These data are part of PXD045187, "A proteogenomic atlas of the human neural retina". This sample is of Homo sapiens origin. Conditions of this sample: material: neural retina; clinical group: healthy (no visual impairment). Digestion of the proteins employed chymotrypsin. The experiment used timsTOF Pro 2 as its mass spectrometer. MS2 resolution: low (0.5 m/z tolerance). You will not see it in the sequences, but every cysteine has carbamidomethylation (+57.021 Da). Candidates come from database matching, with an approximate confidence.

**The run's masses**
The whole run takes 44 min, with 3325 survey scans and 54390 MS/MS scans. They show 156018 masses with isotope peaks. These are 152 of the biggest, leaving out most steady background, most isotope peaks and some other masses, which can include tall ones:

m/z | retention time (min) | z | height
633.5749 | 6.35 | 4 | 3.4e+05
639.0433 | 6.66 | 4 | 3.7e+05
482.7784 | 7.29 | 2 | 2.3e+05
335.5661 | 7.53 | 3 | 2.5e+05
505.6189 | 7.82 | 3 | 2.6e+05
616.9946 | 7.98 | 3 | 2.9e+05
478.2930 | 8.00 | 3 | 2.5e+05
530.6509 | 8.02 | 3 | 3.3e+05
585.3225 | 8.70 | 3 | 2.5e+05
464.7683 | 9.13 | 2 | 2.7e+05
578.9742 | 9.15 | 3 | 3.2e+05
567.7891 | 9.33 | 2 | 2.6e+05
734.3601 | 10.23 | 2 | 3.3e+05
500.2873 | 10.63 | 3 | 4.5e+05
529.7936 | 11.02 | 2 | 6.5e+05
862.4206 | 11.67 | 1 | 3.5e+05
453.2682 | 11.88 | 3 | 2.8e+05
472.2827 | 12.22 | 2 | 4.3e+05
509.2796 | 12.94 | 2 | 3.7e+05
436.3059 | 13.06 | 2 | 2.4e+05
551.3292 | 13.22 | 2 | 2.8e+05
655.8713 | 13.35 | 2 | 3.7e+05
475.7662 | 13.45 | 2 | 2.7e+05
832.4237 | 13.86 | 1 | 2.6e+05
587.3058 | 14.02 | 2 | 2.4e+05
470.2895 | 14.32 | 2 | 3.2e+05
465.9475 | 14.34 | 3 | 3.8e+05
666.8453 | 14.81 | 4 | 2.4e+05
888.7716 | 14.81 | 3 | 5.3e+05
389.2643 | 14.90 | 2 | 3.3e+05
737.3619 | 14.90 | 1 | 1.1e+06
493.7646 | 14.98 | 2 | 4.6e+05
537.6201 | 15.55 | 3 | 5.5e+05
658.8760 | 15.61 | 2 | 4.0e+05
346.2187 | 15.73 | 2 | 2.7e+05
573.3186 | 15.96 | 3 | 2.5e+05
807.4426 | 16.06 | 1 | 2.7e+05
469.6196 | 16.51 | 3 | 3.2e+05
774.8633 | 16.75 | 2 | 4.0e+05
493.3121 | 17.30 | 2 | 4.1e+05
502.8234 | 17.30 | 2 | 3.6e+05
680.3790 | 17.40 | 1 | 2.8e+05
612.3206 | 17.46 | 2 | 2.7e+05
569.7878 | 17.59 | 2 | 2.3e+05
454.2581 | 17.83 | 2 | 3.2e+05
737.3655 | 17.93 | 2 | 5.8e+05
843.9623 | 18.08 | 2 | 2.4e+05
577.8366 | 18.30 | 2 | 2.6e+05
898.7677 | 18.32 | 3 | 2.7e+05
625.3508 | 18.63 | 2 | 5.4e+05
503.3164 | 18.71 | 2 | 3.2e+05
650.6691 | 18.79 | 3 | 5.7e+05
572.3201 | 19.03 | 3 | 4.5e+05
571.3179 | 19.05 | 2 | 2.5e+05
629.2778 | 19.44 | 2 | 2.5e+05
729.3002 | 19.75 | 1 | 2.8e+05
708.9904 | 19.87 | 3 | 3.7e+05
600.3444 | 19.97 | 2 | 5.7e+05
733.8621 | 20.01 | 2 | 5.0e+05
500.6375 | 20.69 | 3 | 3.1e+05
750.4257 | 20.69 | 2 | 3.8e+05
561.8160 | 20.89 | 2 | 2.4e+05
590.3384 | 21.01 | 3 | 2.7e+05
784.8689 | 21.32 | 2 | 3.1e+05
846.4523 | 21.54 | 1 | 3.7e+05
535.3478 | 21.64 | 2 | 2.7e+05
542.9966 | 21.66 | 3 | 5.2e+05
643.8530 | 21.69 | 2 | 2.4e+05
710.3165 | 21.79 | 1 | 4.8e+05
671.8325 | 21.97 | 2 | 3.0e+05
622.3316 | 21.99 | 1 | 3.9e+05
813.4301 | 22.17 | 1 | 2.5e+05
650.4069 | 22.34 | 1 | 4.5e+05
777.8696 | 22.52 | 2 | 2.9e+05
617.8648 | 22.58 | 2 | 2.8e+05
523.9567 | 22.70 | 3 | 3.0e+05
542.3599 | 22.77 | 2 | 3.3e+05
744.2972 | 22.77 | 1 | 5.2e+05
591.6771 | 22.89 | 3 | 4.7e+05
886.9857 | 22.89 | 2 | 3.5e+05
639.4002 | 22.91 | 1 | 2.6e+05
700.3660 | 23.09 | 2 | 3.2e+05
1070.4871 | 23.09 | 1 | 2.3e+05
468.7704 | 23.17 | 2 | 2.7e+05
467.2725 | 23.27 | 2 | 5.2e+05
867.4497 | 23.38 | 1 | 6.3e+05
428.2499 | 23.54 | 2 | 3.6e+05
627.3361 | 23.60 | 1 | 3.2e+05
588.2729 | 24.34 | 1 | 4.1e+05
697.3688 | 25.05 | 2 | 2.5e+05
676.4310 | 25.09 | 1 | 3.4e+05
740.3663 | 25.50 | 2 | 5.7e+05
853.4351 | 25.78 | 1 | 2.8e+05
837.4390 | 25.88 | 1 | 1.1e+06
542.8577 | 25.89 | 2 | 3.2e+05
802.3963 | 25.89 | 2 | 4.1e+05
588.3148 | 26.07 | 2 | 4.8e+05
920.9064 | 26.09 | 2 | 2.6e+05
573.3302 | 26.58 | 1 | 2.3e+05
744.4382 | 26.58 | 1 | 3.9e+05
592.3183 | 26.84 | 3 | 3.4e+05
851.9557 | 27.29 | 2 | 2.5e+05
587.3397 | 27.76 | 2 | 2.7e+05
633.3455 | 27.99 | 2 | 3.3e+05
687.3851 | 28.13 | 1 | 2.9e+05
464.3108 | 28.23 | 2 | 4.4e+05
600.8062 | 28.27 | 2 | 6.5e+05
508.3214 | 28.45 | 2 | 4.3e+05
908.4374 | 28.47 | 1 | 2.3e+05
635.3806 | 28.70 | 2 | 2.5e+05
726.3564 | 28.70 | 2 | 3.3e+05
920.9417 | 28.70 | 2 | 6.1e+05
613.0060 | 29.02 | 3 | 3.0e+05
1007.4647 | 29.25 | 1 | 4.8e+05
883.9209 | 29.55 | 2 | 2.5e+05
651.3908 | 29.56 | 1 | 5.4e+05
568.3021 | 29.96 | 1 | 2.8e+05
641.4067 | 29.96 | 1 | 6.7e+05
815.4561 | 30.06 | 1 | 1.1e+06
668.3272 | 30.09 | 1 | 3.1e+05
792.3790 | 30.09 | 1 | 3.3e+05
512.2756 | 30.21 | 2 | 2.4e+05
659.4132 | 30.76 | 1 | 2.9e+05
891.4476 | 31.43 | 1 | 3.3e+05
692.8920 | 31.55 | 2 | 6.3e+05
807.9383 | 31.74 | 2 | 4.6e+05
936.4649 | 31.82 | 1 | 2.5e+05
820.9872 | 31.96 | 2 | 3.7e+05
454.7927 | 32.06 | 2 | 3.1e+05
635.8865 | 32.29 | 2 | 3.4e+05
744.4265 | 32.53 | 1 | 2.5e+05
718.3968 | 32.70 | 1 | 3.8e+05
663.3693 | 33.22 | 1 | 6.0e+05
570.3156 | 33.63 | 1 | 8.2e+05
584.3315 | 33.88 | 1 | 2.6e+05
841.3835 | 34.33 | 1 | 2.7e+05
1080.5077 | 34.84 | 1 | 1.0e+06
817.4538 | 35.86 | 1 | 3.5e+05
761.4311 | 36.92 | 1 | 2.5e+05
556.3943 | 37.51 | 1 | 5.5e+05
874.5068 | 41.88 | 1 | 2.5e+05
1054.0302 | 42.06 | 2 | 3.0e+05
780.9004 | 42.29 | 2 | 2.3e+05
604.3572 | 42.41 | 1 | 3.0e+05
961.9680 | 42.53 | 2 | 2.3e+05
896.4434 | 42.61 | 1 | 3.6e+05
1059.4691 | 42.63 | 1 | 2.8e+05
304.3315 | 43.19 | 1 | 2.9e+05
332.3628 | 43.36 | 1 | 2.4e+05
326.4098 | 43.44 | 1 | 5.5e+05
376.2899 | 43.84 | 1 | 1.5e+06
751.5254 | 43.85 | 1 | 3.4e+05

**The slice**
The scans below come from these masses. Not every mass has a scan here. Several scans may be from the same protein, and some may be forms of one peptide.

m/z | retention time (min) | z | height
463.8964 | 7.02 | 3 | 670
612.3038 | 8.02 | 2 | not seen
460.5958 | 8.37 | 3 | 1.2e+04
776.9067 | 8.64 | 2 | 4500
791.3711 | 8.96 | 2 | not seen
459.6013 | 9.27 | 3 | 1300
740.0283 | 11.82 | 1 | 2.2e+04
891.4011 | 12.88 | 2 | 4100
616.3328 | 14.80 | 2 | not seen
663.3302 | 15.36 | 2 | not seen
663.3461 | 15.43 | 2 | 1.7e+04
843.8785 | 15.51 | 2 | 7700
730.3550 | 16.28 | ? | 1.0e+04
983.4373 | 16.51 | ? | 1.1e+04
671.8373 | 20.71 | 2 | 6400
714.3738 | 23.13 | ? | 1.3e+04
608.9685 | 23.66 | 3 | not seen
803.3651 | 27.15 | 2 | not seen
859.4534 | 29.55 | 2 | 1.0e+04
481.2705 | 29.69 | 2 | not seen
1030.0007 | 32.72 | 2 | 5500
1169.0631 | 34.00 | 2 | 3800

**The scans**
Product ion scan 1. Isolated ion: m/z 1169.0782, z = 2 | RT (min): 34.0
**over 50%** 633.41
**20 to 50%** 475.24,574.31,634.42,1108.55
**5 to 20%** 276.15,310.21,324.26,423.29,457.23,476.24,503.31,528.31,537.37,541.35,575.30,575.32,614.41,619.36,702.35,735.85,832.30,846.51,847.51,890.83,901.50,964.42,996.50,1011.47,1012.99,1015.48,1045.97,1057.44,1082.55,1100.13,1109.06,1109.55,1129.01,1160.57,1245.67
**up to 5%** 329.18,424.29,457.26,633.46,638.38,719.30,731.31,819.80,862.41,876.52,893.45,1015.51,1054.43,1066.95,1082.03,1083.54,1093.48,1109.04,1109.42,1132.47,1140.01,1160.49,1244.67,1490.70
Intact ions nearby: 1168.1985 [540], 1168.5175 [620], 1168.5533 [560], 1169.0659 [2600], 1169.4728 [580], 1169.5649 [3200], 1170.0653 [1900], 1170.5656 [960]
First choice: SSTAQVQFDEPEATGGVPILKY (prob. 99%)
Protein: Neural cell adhesion molecule 1 (NCAM1, P13591)
Matched peaks: 633.41 (y5), 574.31 (b6), 475.24 (b5), 702.35 (b7), 423.29 (y3), 310.21 (y2), 575.30 (b6+i), 964.42 (b9), 996.50 (y18^2), 476.24 (b5+i), 276.15 (b3), 457.23 (b5-H2O), 846.51 (y8), 1244.67 (y12), 424.29 (y3+i), 1093.48 (b10), 329.18 (b4-H2O), 1082.03 (y20^2)

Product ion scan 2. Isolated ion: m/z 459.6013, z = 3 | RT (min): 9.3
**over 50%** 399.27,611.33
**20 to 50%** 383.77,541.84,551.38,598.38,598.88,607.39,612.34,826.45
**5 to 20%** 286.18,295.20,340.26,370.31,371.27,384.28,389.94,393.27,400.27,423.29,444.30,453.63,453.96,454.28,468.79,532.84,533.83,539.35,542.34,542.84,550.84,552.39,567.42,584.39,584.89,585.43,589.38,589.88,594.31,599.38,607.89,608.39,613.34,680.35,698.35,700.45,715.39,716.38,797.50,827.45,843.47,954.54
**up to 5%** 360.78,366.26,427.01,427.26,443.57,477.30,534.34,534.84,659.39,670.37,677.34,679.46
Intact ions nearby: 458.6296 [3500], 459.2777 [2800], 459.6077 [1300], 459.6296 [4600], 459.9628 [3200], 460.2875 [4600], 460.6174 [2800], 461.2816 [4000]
First choice: RELPDSKKKIY (prob. 99%)
Protein: Transcription factor A, mitochondrial (TFAM, Q00059)
Matched peaks: 611.33 (b5), 399.27 (b3), 383.77 (y6^2), 612.34 (b5+i), 598.38 (b10^2), 551.38 (y4), 541.84 (b9^2), 826.45 (b7), 453.63 (p-H2O^3), 340.26 (y5^2), 552.39 (y4+i), 295.20 (y2), 400.27 (b3+i), 371.27 (a3), 594.31 (b5-NH3), 698.35 (b6), 954.54 (b8), 468.79 (b8-H2O^2), 827.45 (b7+i), 680.35 (b6-H2O), 423.29 (y3), 286.18 (b2), 534.34 (y4-NH3), 679.46 (y5)

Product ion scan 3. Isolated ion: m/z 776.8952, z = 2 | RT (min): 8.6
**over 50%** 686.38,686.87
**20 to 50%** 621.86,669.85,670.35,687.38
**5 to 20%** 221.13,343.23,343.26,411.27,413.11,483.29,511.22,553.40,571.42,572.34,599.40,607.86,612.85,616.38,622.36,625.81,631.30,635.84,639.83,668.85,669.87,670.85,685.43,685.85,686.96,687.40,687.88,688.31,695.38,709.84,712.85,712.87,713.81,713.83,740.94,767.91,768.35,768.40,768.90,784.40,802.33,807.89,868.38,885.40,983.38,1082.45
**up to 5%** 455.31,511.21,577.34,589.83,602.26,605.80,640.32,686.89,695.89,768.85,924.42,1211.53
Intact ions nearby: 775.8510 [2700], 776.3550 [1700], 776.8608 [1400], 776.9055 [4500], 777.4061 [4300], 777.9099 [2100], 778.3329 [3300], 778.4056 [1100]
First choice: TIKKVDKNDEAEY (prob. 99%)
Protein: Neural cell adhesion molecule 1 (NCAM1, P13591)
Matched peaks: 686.38 (b12^2), 621.86 (b11^2), 669.85 (y11^2), 767.91 (p-H2O^2), 983.38 (y8), 868.38 (y7), 511.22 (y4), 1082.45 (y9), 343.26 (b3), 685.43 (b6), 553.40 (b5-NH3), 605.80 (y10^2)

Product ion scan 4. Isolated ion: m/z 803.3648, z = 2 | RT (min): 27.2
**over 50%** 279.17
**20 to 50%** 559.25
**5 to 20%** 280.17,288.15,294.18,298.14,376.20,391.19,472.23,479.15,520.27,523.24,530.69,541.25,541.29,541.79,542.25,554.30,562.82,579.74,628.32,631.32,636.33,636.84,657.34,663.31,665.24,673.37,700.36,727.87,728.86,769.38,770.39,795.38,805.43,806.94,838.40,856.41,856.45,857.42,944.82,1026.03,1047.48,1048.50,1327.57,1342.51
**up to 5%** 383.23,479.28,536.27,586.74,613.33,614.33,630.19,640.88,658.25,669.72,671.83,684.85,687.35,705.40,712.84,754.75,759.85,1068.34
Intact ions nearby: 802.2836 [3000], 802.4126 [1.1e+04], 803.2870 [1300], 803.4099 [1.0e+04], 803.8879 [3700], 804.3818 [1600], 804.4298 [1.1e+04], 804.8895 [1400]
First choice: ADTPSSPSIDQVEPY (prob. 90%)
Protein: Neural cell adhesion molecule 1 (NCAM1, P13591)
Matched peaks: 279.17 (y2), 559.25 (b6), 856.41 (b9), 1327.57 (b13), 541.25 (b6-H2O), 472.23 (b5), 1047.48 (y9), 288.15 (b3), 391.19 (y3-NH3), 838.40 (b9-H2O), 628.32 (a7)

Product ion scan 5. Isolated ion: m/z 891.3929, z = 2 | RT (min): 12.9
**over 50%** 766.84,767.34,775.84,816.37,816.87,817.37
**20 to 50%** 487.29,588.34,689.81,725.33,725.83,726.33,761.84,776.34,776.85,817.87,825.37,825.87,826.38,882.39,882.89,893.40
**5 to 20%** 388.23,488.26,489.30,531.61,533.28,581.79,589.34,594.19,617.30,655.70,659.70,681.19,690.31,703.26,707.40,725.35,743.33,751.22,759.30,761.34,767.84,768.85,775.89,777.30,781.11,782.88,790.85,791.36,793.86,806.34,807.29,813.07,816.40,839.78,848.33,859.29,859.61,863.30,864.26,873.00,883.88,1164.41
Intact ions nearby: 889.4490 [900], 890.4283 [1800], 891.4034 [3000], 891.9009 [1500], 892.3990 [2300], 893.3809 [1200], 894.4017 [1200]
First choice: KCVVTGEDGSESEATVN (prob. 98%)
Protein: Neural cell adhesion molecule 1 (NCAM1, P13591)
Matched peaks: 775.84 (b15^2), 588.34 (b5), 487.29 (b4), 882.39 (p-H2O^2), 893.40 (y9), 388.23 (b3), 589.34 (b5+i), 533.28 (y5), 617.30 (a6)

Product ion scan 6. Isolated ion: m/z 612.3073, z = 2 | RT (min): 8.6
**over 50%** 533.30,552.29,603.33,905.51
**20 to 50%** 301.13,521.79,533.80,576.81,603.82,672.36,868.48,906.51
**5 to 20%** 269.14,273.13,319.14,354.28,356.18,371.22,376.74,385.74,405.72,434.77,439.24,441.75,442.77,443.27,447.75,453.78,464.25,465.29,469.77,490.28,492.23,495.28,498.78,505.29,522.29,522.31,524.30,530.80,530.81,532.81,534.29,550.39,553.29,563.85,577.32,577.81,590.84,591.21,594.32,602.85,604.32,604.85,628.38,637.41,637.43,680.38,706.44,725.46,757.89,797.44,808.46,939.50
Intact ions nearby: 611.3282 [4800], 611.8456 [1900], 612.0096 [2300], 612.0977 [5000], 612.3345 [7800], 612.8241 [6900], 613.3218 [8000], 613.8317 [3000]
First choice: ASCPKKPVSSY (prob. 99%)
Protein: Transcription factor A, mitochondrial (TFAM, Q00059)
Matched peaks: 603.33 (p-H2O^2), 905.51 (y8), 533.30 (y9^2), 552.29 (y5), 576.81 (y10^2), 906.51 (y8+i), 672.36 (b6), 301.13 (b3-H2O), 868.48 (b8), 356.18 (y3), 319.14 (b3), 680.38 (y6), 808.46 (y7), 269.14 (y2), 553.29 (y5+i)

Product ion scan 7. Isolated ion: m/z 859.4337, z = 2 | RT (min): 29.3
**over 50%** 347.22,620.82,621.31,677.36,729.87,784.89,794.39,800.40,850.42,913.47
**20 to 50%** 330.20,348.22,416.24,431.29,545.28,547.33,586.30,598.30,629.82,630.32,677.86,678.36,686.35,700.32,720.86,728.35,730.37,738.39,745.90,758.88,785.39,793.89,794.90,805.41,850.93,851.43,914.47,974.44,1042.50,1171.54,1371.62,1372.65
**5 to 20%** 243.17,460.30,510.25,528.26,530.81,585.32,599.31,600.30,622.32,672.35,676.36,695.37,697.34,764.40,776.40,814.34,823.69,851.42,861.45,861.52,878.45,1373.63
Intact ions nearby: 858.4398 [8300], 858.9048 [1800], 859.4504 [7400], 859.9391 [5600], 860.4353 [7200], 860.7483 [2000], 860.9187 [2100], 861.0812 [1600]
First choice: VEEARSQLEESISQL (prob. 99%)
Protein: MICOS complex subunit MIC26 (APOO, Q9BUR5)
Matched peaks: 347.22 (y3), 850.42 (p-H2O^2), 913.47 (b8), 729.87 (b13^2), 800.40 (b7), 629.82 (b11^2), 1042.50 (b9), 586.30 (b10^2), 805.41 (y7), 793.89 (b14^2), 330.20 (a3 or y3-NH3), 547.33 (y5), 686.35 (b12^2), 1171.54 (b10), 914.47 (b8+i), 1371.62 (b12), 585.32 (b5), 672.35 (b6), 676.36 (y6), 460.30 (y4), 243.17 (y2-NH3)

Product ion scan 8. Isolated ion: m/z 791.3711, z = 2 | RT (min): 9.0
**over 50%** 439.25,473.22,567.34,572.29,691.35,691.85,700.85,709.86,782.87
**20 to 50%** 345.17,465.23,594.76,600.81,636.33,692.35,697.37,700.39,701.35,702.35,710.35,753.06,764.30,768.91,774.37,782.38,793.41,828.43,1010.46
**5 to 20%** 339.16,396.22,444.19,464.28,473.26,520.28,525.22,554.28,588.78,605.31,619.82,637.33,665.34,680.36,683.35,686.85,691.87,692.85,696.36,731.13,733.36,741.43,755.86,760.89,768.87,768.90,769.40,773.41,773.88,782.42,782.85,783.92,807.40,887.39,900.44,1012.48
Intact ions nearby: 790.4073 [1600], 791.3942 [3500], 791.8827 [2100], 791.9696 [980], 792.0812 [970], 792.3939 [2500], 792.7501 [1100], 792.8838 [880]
First choice: AEGSQVNAEEKKEY (prob. 99%)
Protein: Cell adhesion molecule 2 (CADM2, Q8N3J6)
Matched peaks: 439.25 (y3), 700.85 (b13^2), 691.35 (y12^2), 567.34 (y4), 473.22 (b5), 572.29 (b6), 782.38 (p-H2O^2), 1010.46 (y8), 345.17 (b4), 554.28 (b6-H2O), 807.40 (y6-H2O), 755.86 (y13^2), 696.36 (y5)

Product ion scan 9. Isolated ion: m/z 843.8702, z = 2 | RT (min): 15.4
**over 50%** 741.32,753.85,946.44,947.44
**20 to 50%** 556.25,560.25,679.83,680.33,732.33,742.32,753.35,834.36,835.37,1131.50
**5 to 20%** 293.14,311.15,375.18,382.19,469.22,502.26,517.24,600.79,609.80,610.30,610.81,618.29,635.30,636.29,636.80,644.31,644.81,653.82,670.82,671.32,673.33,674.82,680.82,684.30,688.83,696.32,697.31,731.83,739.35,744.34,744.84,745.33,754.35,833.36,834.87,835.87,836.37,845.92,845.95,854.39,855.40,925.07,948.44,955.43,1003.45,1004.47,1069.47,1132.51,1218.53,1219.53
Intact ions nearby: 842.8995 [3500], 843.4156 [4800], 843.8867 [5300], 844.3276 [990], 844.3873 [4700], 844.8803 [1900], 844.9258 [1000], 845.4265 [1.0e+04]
First choice: RCEATNTIGQSSAEY (prob. 99%)
Protein: Cell adhesion molecule 2 (CADM2, Q8N3J6)
Matched peaks: 741.32 (y7), 946.44 (b8), 947.44 (b8+i), 753.35 (b14^2), 556.25 (y5), 1131.50 (b10), 732.33 (b6), 742.32 (y7+i), 833.36 (b7), 293.14 (y2-H2O), 609.80 (b11^2), 834.87 (p-H2O^2), 469.22 (y4), 311.15 (y2), 618.29 (b5), 382.19 (y3), 1003.45 (b9), 502.26 (b9^2), 684.30 (y6), 1132.51 (b10+i), 1218.53 (b11), 517.24 (b4), 955.43 (y9), 854.39 (y8), 1004.47 (b9+i), 1069.47 (y10)

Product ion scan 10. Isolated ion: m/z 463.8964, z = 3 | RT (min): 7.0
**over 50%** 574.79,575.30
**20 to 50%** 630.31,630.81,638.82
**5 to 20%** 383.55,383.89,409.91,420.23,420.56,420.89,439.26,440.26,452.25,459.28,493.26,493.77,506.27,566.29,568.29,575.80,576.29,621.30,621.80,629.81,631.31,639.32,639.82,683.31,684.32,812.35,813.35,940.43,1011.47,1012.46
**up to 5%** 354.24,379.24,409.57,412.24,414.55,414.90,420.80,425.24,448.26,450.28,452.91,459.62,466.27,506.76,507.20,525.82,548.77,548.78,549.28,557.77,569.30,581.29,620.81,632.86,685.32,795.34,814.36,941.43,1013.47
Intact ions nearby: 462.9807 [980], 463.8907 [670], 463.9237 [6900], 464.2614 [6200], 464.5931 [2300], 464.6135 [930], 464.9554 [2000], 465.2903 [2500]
First choice: IQHAKEDETRY (prob. 99%)
Protein: Transcription factor A, mitochondrial (TFAM, Q00059)
Matched peaks: 574.79 (y9^2), 638.82 (y10^2), 812.35 (y6), 568.29 (y4), 629.81 (y10-H2O^2), 506.27 (y8^2), 439.26 (y3), 683.31 (y5), 940.43 (y7), 1011.47 (y8), 1012.46 (y8+i), 684.32 (y5+i), 450.28 (b4), 354.24 (b6^2), 379.24 (b3), 569.30 (y4+i), 941.43 (y7+i)

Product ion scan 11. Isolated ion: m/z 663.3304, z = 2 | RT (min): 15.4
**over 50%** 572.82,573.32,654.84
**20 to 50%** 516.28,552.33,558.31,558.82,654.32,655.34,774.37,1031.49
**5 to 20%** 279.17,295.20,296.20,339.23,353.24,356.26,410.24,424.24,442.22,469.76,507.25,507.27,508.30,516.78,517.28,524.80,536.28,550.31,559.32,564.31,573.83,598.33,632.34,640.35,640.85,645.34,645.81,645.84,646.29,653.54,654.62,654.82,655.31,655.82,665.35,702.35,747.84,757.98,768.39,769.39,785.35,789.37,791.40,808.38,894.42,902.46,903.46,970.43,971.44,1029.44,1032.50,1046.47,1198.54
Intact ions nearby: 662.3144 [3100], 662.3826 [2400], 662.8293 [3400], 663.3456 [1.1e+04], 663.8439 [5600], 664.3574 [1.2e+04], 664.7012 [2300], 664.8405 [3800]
First choice: KNLSDSEKELY (prob. 99%)
Protein: Transcription factor A, mitochondrial (TFAM, Q00059)
Matched peaks: 572.82 (b10^2), 654.32 (p-H2O^2), 516.28 (b9^2), 774.37 (b7), 558.31 (b5), 552.33 (y4), 1031.49 (b9), 295.20 (y2), 902.46 (b8), 768.39 (y6), 970.43 (y8), 1032.50 (b9+i), 442.22 (y7^2), 424.24 (y3), 356.26 (b3), 339.23 (b3-NH3), 903.46 (b8+i), 645.34 (b6)

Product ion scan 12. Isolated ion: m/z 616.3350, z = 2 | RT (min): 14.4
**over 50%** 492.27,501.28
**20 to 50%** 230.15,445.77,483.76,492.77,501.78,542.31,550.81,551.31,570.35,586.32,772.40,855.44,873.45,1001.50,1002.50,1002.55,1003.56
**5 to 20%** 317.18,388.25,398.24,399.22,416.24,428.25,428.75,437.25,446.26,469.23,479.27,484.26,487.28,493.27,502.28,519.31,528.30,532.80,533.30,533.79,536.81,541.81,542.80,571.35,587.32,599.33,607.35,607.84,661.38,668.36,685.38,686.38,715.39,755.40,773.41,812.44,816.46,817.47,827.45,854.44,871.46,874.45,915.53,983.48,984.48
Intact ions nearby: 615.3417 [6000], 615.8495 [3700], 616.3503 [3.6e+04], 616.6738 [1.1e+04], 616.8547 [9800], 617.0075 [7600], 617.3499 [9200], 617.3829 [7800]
First choice: TQSVKNNTQVL (prob. 99%)
Protein: Small nuclear ribonucleoprotein Sm D2 (SNRPD2, P62316)
Matched peaks: 501.28 (b9^2), 1001.50 (b9), 772.40 (b7), 550.81 (b10^2), 1002.55 (y9), 501.78 (y9^2), 1003.56 (y9+i), 873.45 (b8), 230.15 (b2), 855.44 (b8-H2O), 773.41 (b7+i), 816.46 (y7), 984.48 (b9-NH3), 874.45 (b8+i), 607.35 (p-H2O^2), 398.24 (b4-H2O), 817.47 (y7+i), 915.53 (y8), 416.24 (b4), 317.18 (b3), 755.40 (b7-NH3), 388.25 (a4), 983.48 (b9-H2O)

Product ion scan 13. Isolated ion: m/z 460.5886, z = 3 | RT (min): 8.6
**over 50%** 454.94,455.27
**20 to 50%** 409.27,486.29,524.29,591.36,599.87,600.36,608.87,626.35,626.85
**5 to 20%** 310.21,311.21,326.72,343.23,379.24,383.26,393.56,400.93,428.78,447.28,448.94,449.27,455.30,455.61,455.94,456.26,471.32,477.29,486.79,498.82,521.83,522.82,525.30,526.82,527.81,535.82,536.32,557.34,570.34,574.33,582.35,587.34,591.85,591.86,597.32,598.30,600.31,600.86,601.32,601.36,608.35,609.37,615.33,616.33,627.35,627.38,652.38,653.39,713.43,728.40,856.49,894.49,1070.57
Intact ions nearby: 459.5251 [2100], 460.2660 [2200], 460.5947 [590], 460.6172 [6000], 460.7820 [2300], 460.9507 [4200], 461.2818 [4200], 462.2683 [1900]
First choice: KNDKEIKDVKY (prob. 99%)
Protein: Cell adhesion molecule 2 (CADM2, Q8N3J6)
Matched peaks: 454.94 (p-H2O^3), 626.35 (y10^2), 599.87 (b10^2), 486.29 (b4 or b8^2), 524.29 (y4), 409.27 (y3), 652.38 (y5), 615.33 (b5), 383.26 (y6^2), 597.32 (b5-H2O), 1070.57 (b9), 653.39 (y5+i), 310.21 (y2), 894.49 (y7), 525.30 (y4+i), 856.49 (b7), 535.82 (b9^2), 526.82 (b9-H2O^2), 477.29 (b8-H2O^2), 428.78 (b7^2), 326.72 (y5^2), 728.40 (b6)

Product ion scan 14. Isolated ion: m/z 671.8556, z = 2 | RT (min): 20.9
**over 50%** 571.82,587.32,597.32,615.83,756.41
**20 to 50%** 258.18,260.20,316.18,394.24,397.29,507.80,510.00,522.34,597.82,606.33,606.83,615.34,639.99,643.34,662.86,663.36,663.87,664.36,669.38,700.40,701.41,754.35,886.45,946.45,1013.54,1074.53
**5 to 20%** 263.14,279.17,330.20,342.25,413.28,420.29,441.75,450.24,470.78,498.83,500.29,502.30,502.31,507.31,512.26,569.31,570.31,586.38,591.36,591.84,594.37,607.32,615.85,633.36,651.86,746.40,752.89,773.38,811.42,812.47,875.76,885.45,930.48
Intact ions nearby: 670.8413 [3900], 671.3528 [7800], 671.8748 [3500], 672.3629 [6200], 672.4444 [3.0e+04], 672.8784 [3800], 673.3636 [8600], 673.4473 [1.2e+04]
First choice: SLEKEIMDKHL (prob. 99%)
Protein: Transcription factor A, mitochondrial (TFAM, Q00059)
Matched peaks: 571.82 (y9^2), 756.41 (y6), 587.32 (b5), 606.33 (b10^2), 1074.53 (b9), 643.34 (y5), 397.29 (y3), 700.40 (b6), 946.45 (b8), 662.86 (p-H2O^2), 1013.54 (y8), 885.45 (y7), 330.20 (b3), 512.26 (y4), 507.31 (y8^2), 570.31 (b5-NH3), 569.31 (b5-H2O)

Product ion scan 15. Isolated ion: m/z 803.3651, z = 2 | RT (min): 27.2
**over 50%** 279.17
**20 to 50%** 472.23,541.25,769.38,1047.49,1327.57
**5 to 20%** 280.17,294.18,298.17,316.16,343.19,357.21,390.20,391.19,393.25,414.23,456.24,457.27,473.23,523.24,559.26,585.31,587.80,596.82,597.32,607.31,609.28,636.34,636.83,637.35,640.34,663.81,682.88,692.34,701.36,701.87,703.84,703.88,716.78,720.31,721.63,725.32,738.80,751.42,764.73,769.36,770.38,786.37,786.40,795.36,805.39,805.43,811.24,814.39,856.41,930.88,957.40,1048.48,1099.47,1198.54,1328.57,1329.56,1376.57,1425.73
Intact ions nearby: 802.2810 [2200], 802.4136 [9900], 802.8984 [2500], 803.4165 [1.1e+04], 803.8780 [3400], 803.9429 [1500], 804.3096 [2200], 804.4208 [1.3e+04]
The same precursor as scan 4 and at about the same time. Shared peaks include scan 4's b5, b6, b9, b13, y2 and y9.
First choice: ADTPSSPSIDQVEPY (prob. 90%)
Protein: Neural cell adhesion molecule 1 (NCAM1, P13591)
Matched peaks: 279.17 (y2), 1327.57 (b13), 1047.49 (y9), 472.23 (b5), 541.25 (b6-H2O), 559.26 (b6), 856.41 (b9), 1048.48 (y9+i), 1099.47 (b11), 391.19 (y3-NH3), 473.23 (b5+i), 390.20 (y3-H2O), 725.32 (b8-H2O), 1328.57 (b13+i), 357.21 (a4), 1198.54 (b12)

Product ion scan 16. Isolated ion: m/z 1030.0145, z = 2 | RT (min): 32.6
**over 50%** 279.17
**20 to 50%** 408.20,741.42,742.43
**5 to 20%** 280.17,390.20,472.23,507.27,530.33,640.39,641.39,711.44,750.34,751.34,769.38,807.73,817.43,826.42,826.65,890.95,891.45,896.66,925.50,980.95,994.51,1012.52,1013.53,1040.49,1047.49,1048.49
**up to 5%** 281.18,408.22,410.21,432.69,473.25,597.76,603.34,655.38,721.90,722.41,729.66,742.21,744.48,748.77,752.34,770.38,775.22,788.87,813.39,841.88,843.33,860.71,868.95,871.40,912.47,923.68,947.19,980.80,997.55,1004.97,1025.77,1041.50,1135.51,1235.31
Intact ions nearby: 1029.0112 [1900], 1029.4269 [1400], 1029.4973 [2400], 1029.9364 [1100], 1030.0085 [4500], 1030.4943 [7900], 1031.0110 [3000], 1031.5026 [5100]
Compared with scan 15, the neutral mass is about 453.30 Da heavier. Shared peaks include scan 15's y2 and y9. Moved by the same mass: scan 15's b5 to 925.50 (b9 here), b6 to 1012.52 (b10 here).
First choice: ILVQADTPSSPSIDQVEPY (prob. 90%)
Protein: Neural cell adhesion molecule 1 (NCAM1, P13591)
Matched peaks: 279.17 (y2), 741.42 (b7), 408.20 (y3), 390.20 (y3-H2O), 1012.52 (b10), 507.27 (y4), 640.39 (b6), 1013.53 (b10+i), 925.50 (b9), 1047.49 (y9), 1048.49 (y9+i), 994.51 (b10-H2O), 750.34 (y6)

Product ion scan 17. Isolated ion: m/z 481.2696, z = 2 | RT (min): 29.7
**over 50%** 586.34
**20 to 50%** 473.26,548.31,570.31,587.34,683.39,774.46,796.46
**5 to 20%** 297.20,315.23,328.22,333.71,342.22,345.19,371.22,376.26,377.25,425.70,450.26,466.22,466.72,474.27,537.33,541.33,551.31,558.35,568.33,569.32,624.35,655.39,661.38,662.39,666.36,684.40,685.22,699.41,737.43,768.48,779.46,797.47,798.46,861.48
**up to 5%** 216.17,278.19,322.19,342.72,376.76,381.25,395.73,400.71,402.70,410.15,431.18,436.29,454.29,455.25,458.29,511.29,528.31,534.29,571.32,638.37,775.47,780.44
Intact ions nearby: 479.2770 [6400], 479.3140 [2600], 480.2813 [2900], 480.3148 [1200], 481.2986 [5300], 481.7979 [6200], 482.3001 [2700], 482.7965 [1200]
First choice: SKEQLPIF (prob. 99%)
Protein: Transcription factor A, mitochondrial (TFAM, Q00059)
Matched peaks: 586.34 (b5), 796.46 (b7), 683.39 (b6), 587.34 (b5+i), 473.26 (b4), 376.26 (y3), 768.48 (a7), 569.32 (b5-NH3), 684.40 (b6+i), 797.47 (b7+i), 558.35 (a5), 345.19 (b3), 568.33 (b5-H2O), 666.36 (b6-NH3), 328.22 (b3-NH3), 779.46 (b7-NH3), 655.39 (a6), 474.27 (b4+i), 455.25 (b4-H2O), 216.17 (b2), 780.44 (b7-NH3+i)

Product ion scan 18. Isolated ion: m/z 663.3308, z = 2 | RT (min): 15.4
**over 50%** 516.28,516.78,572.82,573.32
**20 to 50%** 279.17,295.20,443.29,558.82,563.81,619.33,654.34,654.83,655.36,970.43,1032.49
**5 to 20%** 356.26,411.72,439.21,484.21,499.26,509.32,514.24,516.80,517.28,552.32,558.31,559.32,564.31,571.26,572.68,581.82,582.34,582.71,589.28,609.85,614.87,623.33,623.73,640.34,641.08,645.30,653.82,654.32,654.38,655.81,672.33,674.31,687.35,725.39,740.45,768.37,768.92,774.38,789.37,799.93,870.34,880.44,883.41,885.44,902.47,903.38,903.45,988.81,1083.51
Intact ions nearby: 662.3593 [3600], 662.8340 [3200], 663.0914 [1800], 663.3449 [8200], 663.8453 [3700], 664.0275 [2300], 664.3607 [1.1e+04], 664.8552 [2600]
Same precursor as scan 11 and at about the same time. Shared peaks include scan 11's b7, b8, b9^2, b10^2, y2, y4, y6 and y8.
First choice: KNLSDSEKELY (prob. 99%)
Protein: Transcription factor A, mitochondrial (TFAM, Q00059)
Matched peaks: 572.82 (b10^2), 516.28 (b9^2), 654.34 (p-H2O^2), 443.29 (b4), 970.43 (y8), 295.20 (y2), 356.26 (b3), 552.32 (y4), 774.38 (b7), 558.31 (b5), 885.44 (b8-NH3), 768.37 (y6), 1083.51 (y9), 883.41 (y7), 902.47 (b8), 645.30 (b6)

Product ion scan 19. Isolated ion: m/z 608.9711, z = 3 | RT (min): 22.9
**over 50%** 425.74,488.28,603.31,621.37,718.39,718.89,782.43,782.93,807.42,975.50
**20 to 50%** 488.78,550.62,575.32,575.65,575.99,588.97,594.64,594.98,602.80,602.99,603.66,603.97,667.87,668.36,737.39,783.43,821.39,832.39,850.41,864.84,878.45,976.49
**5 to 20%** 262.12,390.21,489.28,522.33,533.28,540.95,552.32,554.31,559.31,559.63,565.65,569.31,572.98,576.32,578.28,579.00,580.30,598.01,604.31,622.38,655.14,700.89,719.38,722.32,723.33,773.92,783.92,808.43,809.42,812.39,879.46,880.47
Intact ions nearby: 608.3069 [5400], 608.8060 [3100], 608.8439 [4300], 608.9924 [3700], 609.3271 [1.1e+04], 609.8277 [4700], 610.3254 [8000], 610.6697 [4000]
First choice: TCKTSGSKPAADIRWF (prob. 99%)
Protein: Cell adhesion molecule 2 (CADM2, Q8N3J6)
Matched peaks: 718.39 (y13^2), 488.28 (y8^2), 975.50 (y8), 782.43 (y14^2), 621.37 (y4), 425.74 (b8^2), 807.42 (y6), 850.41 (b8), 575.32 (y15^3), 667.87 (y12^2), 878.45 (y7), 602.80 (b12^2), 821.39 (b15-H2O^2), 832.39 (b8-H2O), 976.49 (y8+i), 737.39 (b14^2), 808.43 (y6+i), 262.12 (b2), 390.21 (b3), 622.38 (y4+i), 552.32 (y9^2), 879.46 (y7+i), 722.32 (b7), 578.28 (b5)

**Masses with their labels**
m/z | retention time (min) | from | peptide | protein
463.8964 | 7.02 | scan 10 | IQHAKEDETRY | TFAM
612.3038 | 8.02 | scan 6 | ASCPKKPVSSY | TFAM
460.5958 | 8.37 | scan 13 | KNDKEIKDVKY | CADM2
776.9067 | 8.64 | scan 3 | TIKKVDKNDEAEY | NCAM1
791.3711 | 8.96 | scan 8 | AEGSQVNAEEKKEY | CADM2
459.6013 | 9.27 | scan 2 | RELPDSKKKIY | TFAM
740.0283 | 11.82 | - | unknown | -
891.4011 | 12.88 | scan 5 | KCVVTGEDGSESEATVN | NCAM1
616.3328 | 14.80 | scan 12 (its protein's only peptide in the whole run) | TQSVKNNTQVL | SNRPD2 (rests on one peptide)
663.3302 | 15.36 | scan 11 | KNLSDSEKELY | TFAM
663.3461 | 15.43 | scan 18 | KNLSDSEKELY | TFAM
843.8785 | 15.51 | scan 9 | RCEATNTIGQSSAEY | CADM2
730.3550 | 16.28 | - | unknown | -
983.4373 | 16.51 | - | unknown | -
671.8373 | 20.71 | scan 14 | SLEKEIMDKHL | TFAM
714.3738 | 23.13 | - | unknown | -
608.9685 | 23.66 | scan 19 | TCKTSGSKPAADIRWF | CADM2
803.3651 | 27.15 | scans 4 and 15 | ADTPSSPSIDQVEPY | NCAM1
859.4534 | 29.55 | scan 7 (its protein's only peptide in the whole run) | VEEARSQLEESISQL | APOO (rests on one peptide)
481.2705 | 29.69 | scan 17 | SKEQLPIF | TFAM
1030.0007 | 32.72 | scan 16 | ILVQADTPSSPSIDQVEPY | NCAM1
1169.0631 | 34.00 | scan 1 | SSTAQVQFDEPEATGGVPILKY | NCAM1

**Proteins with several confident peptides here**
- Scans 1, 3, 4, 5, 15 and 16: 5 peptides of Neural cell adhesion molecule 1 (NCAM1, P13591). These scans cover residues 95-111, 273-285 and 503-543 of its 858 residues.
- Scans 2, 6, 10, 11, 14, 17 and 18: 6 peptides of Transcription factor A, mitochondrial (TFAM, Q00059). These scans cover residues 47-57, 61-68, 89-99, 128-138 and 190-211 of its 246 residues.
- Scans 8, 9, 13 and 19: 4 peptides of Cell adhesion molecule 2 (CADM2, Q8N3J6). These scans cover residues 145-171, 295-309 and 420-433 of its 435 residues.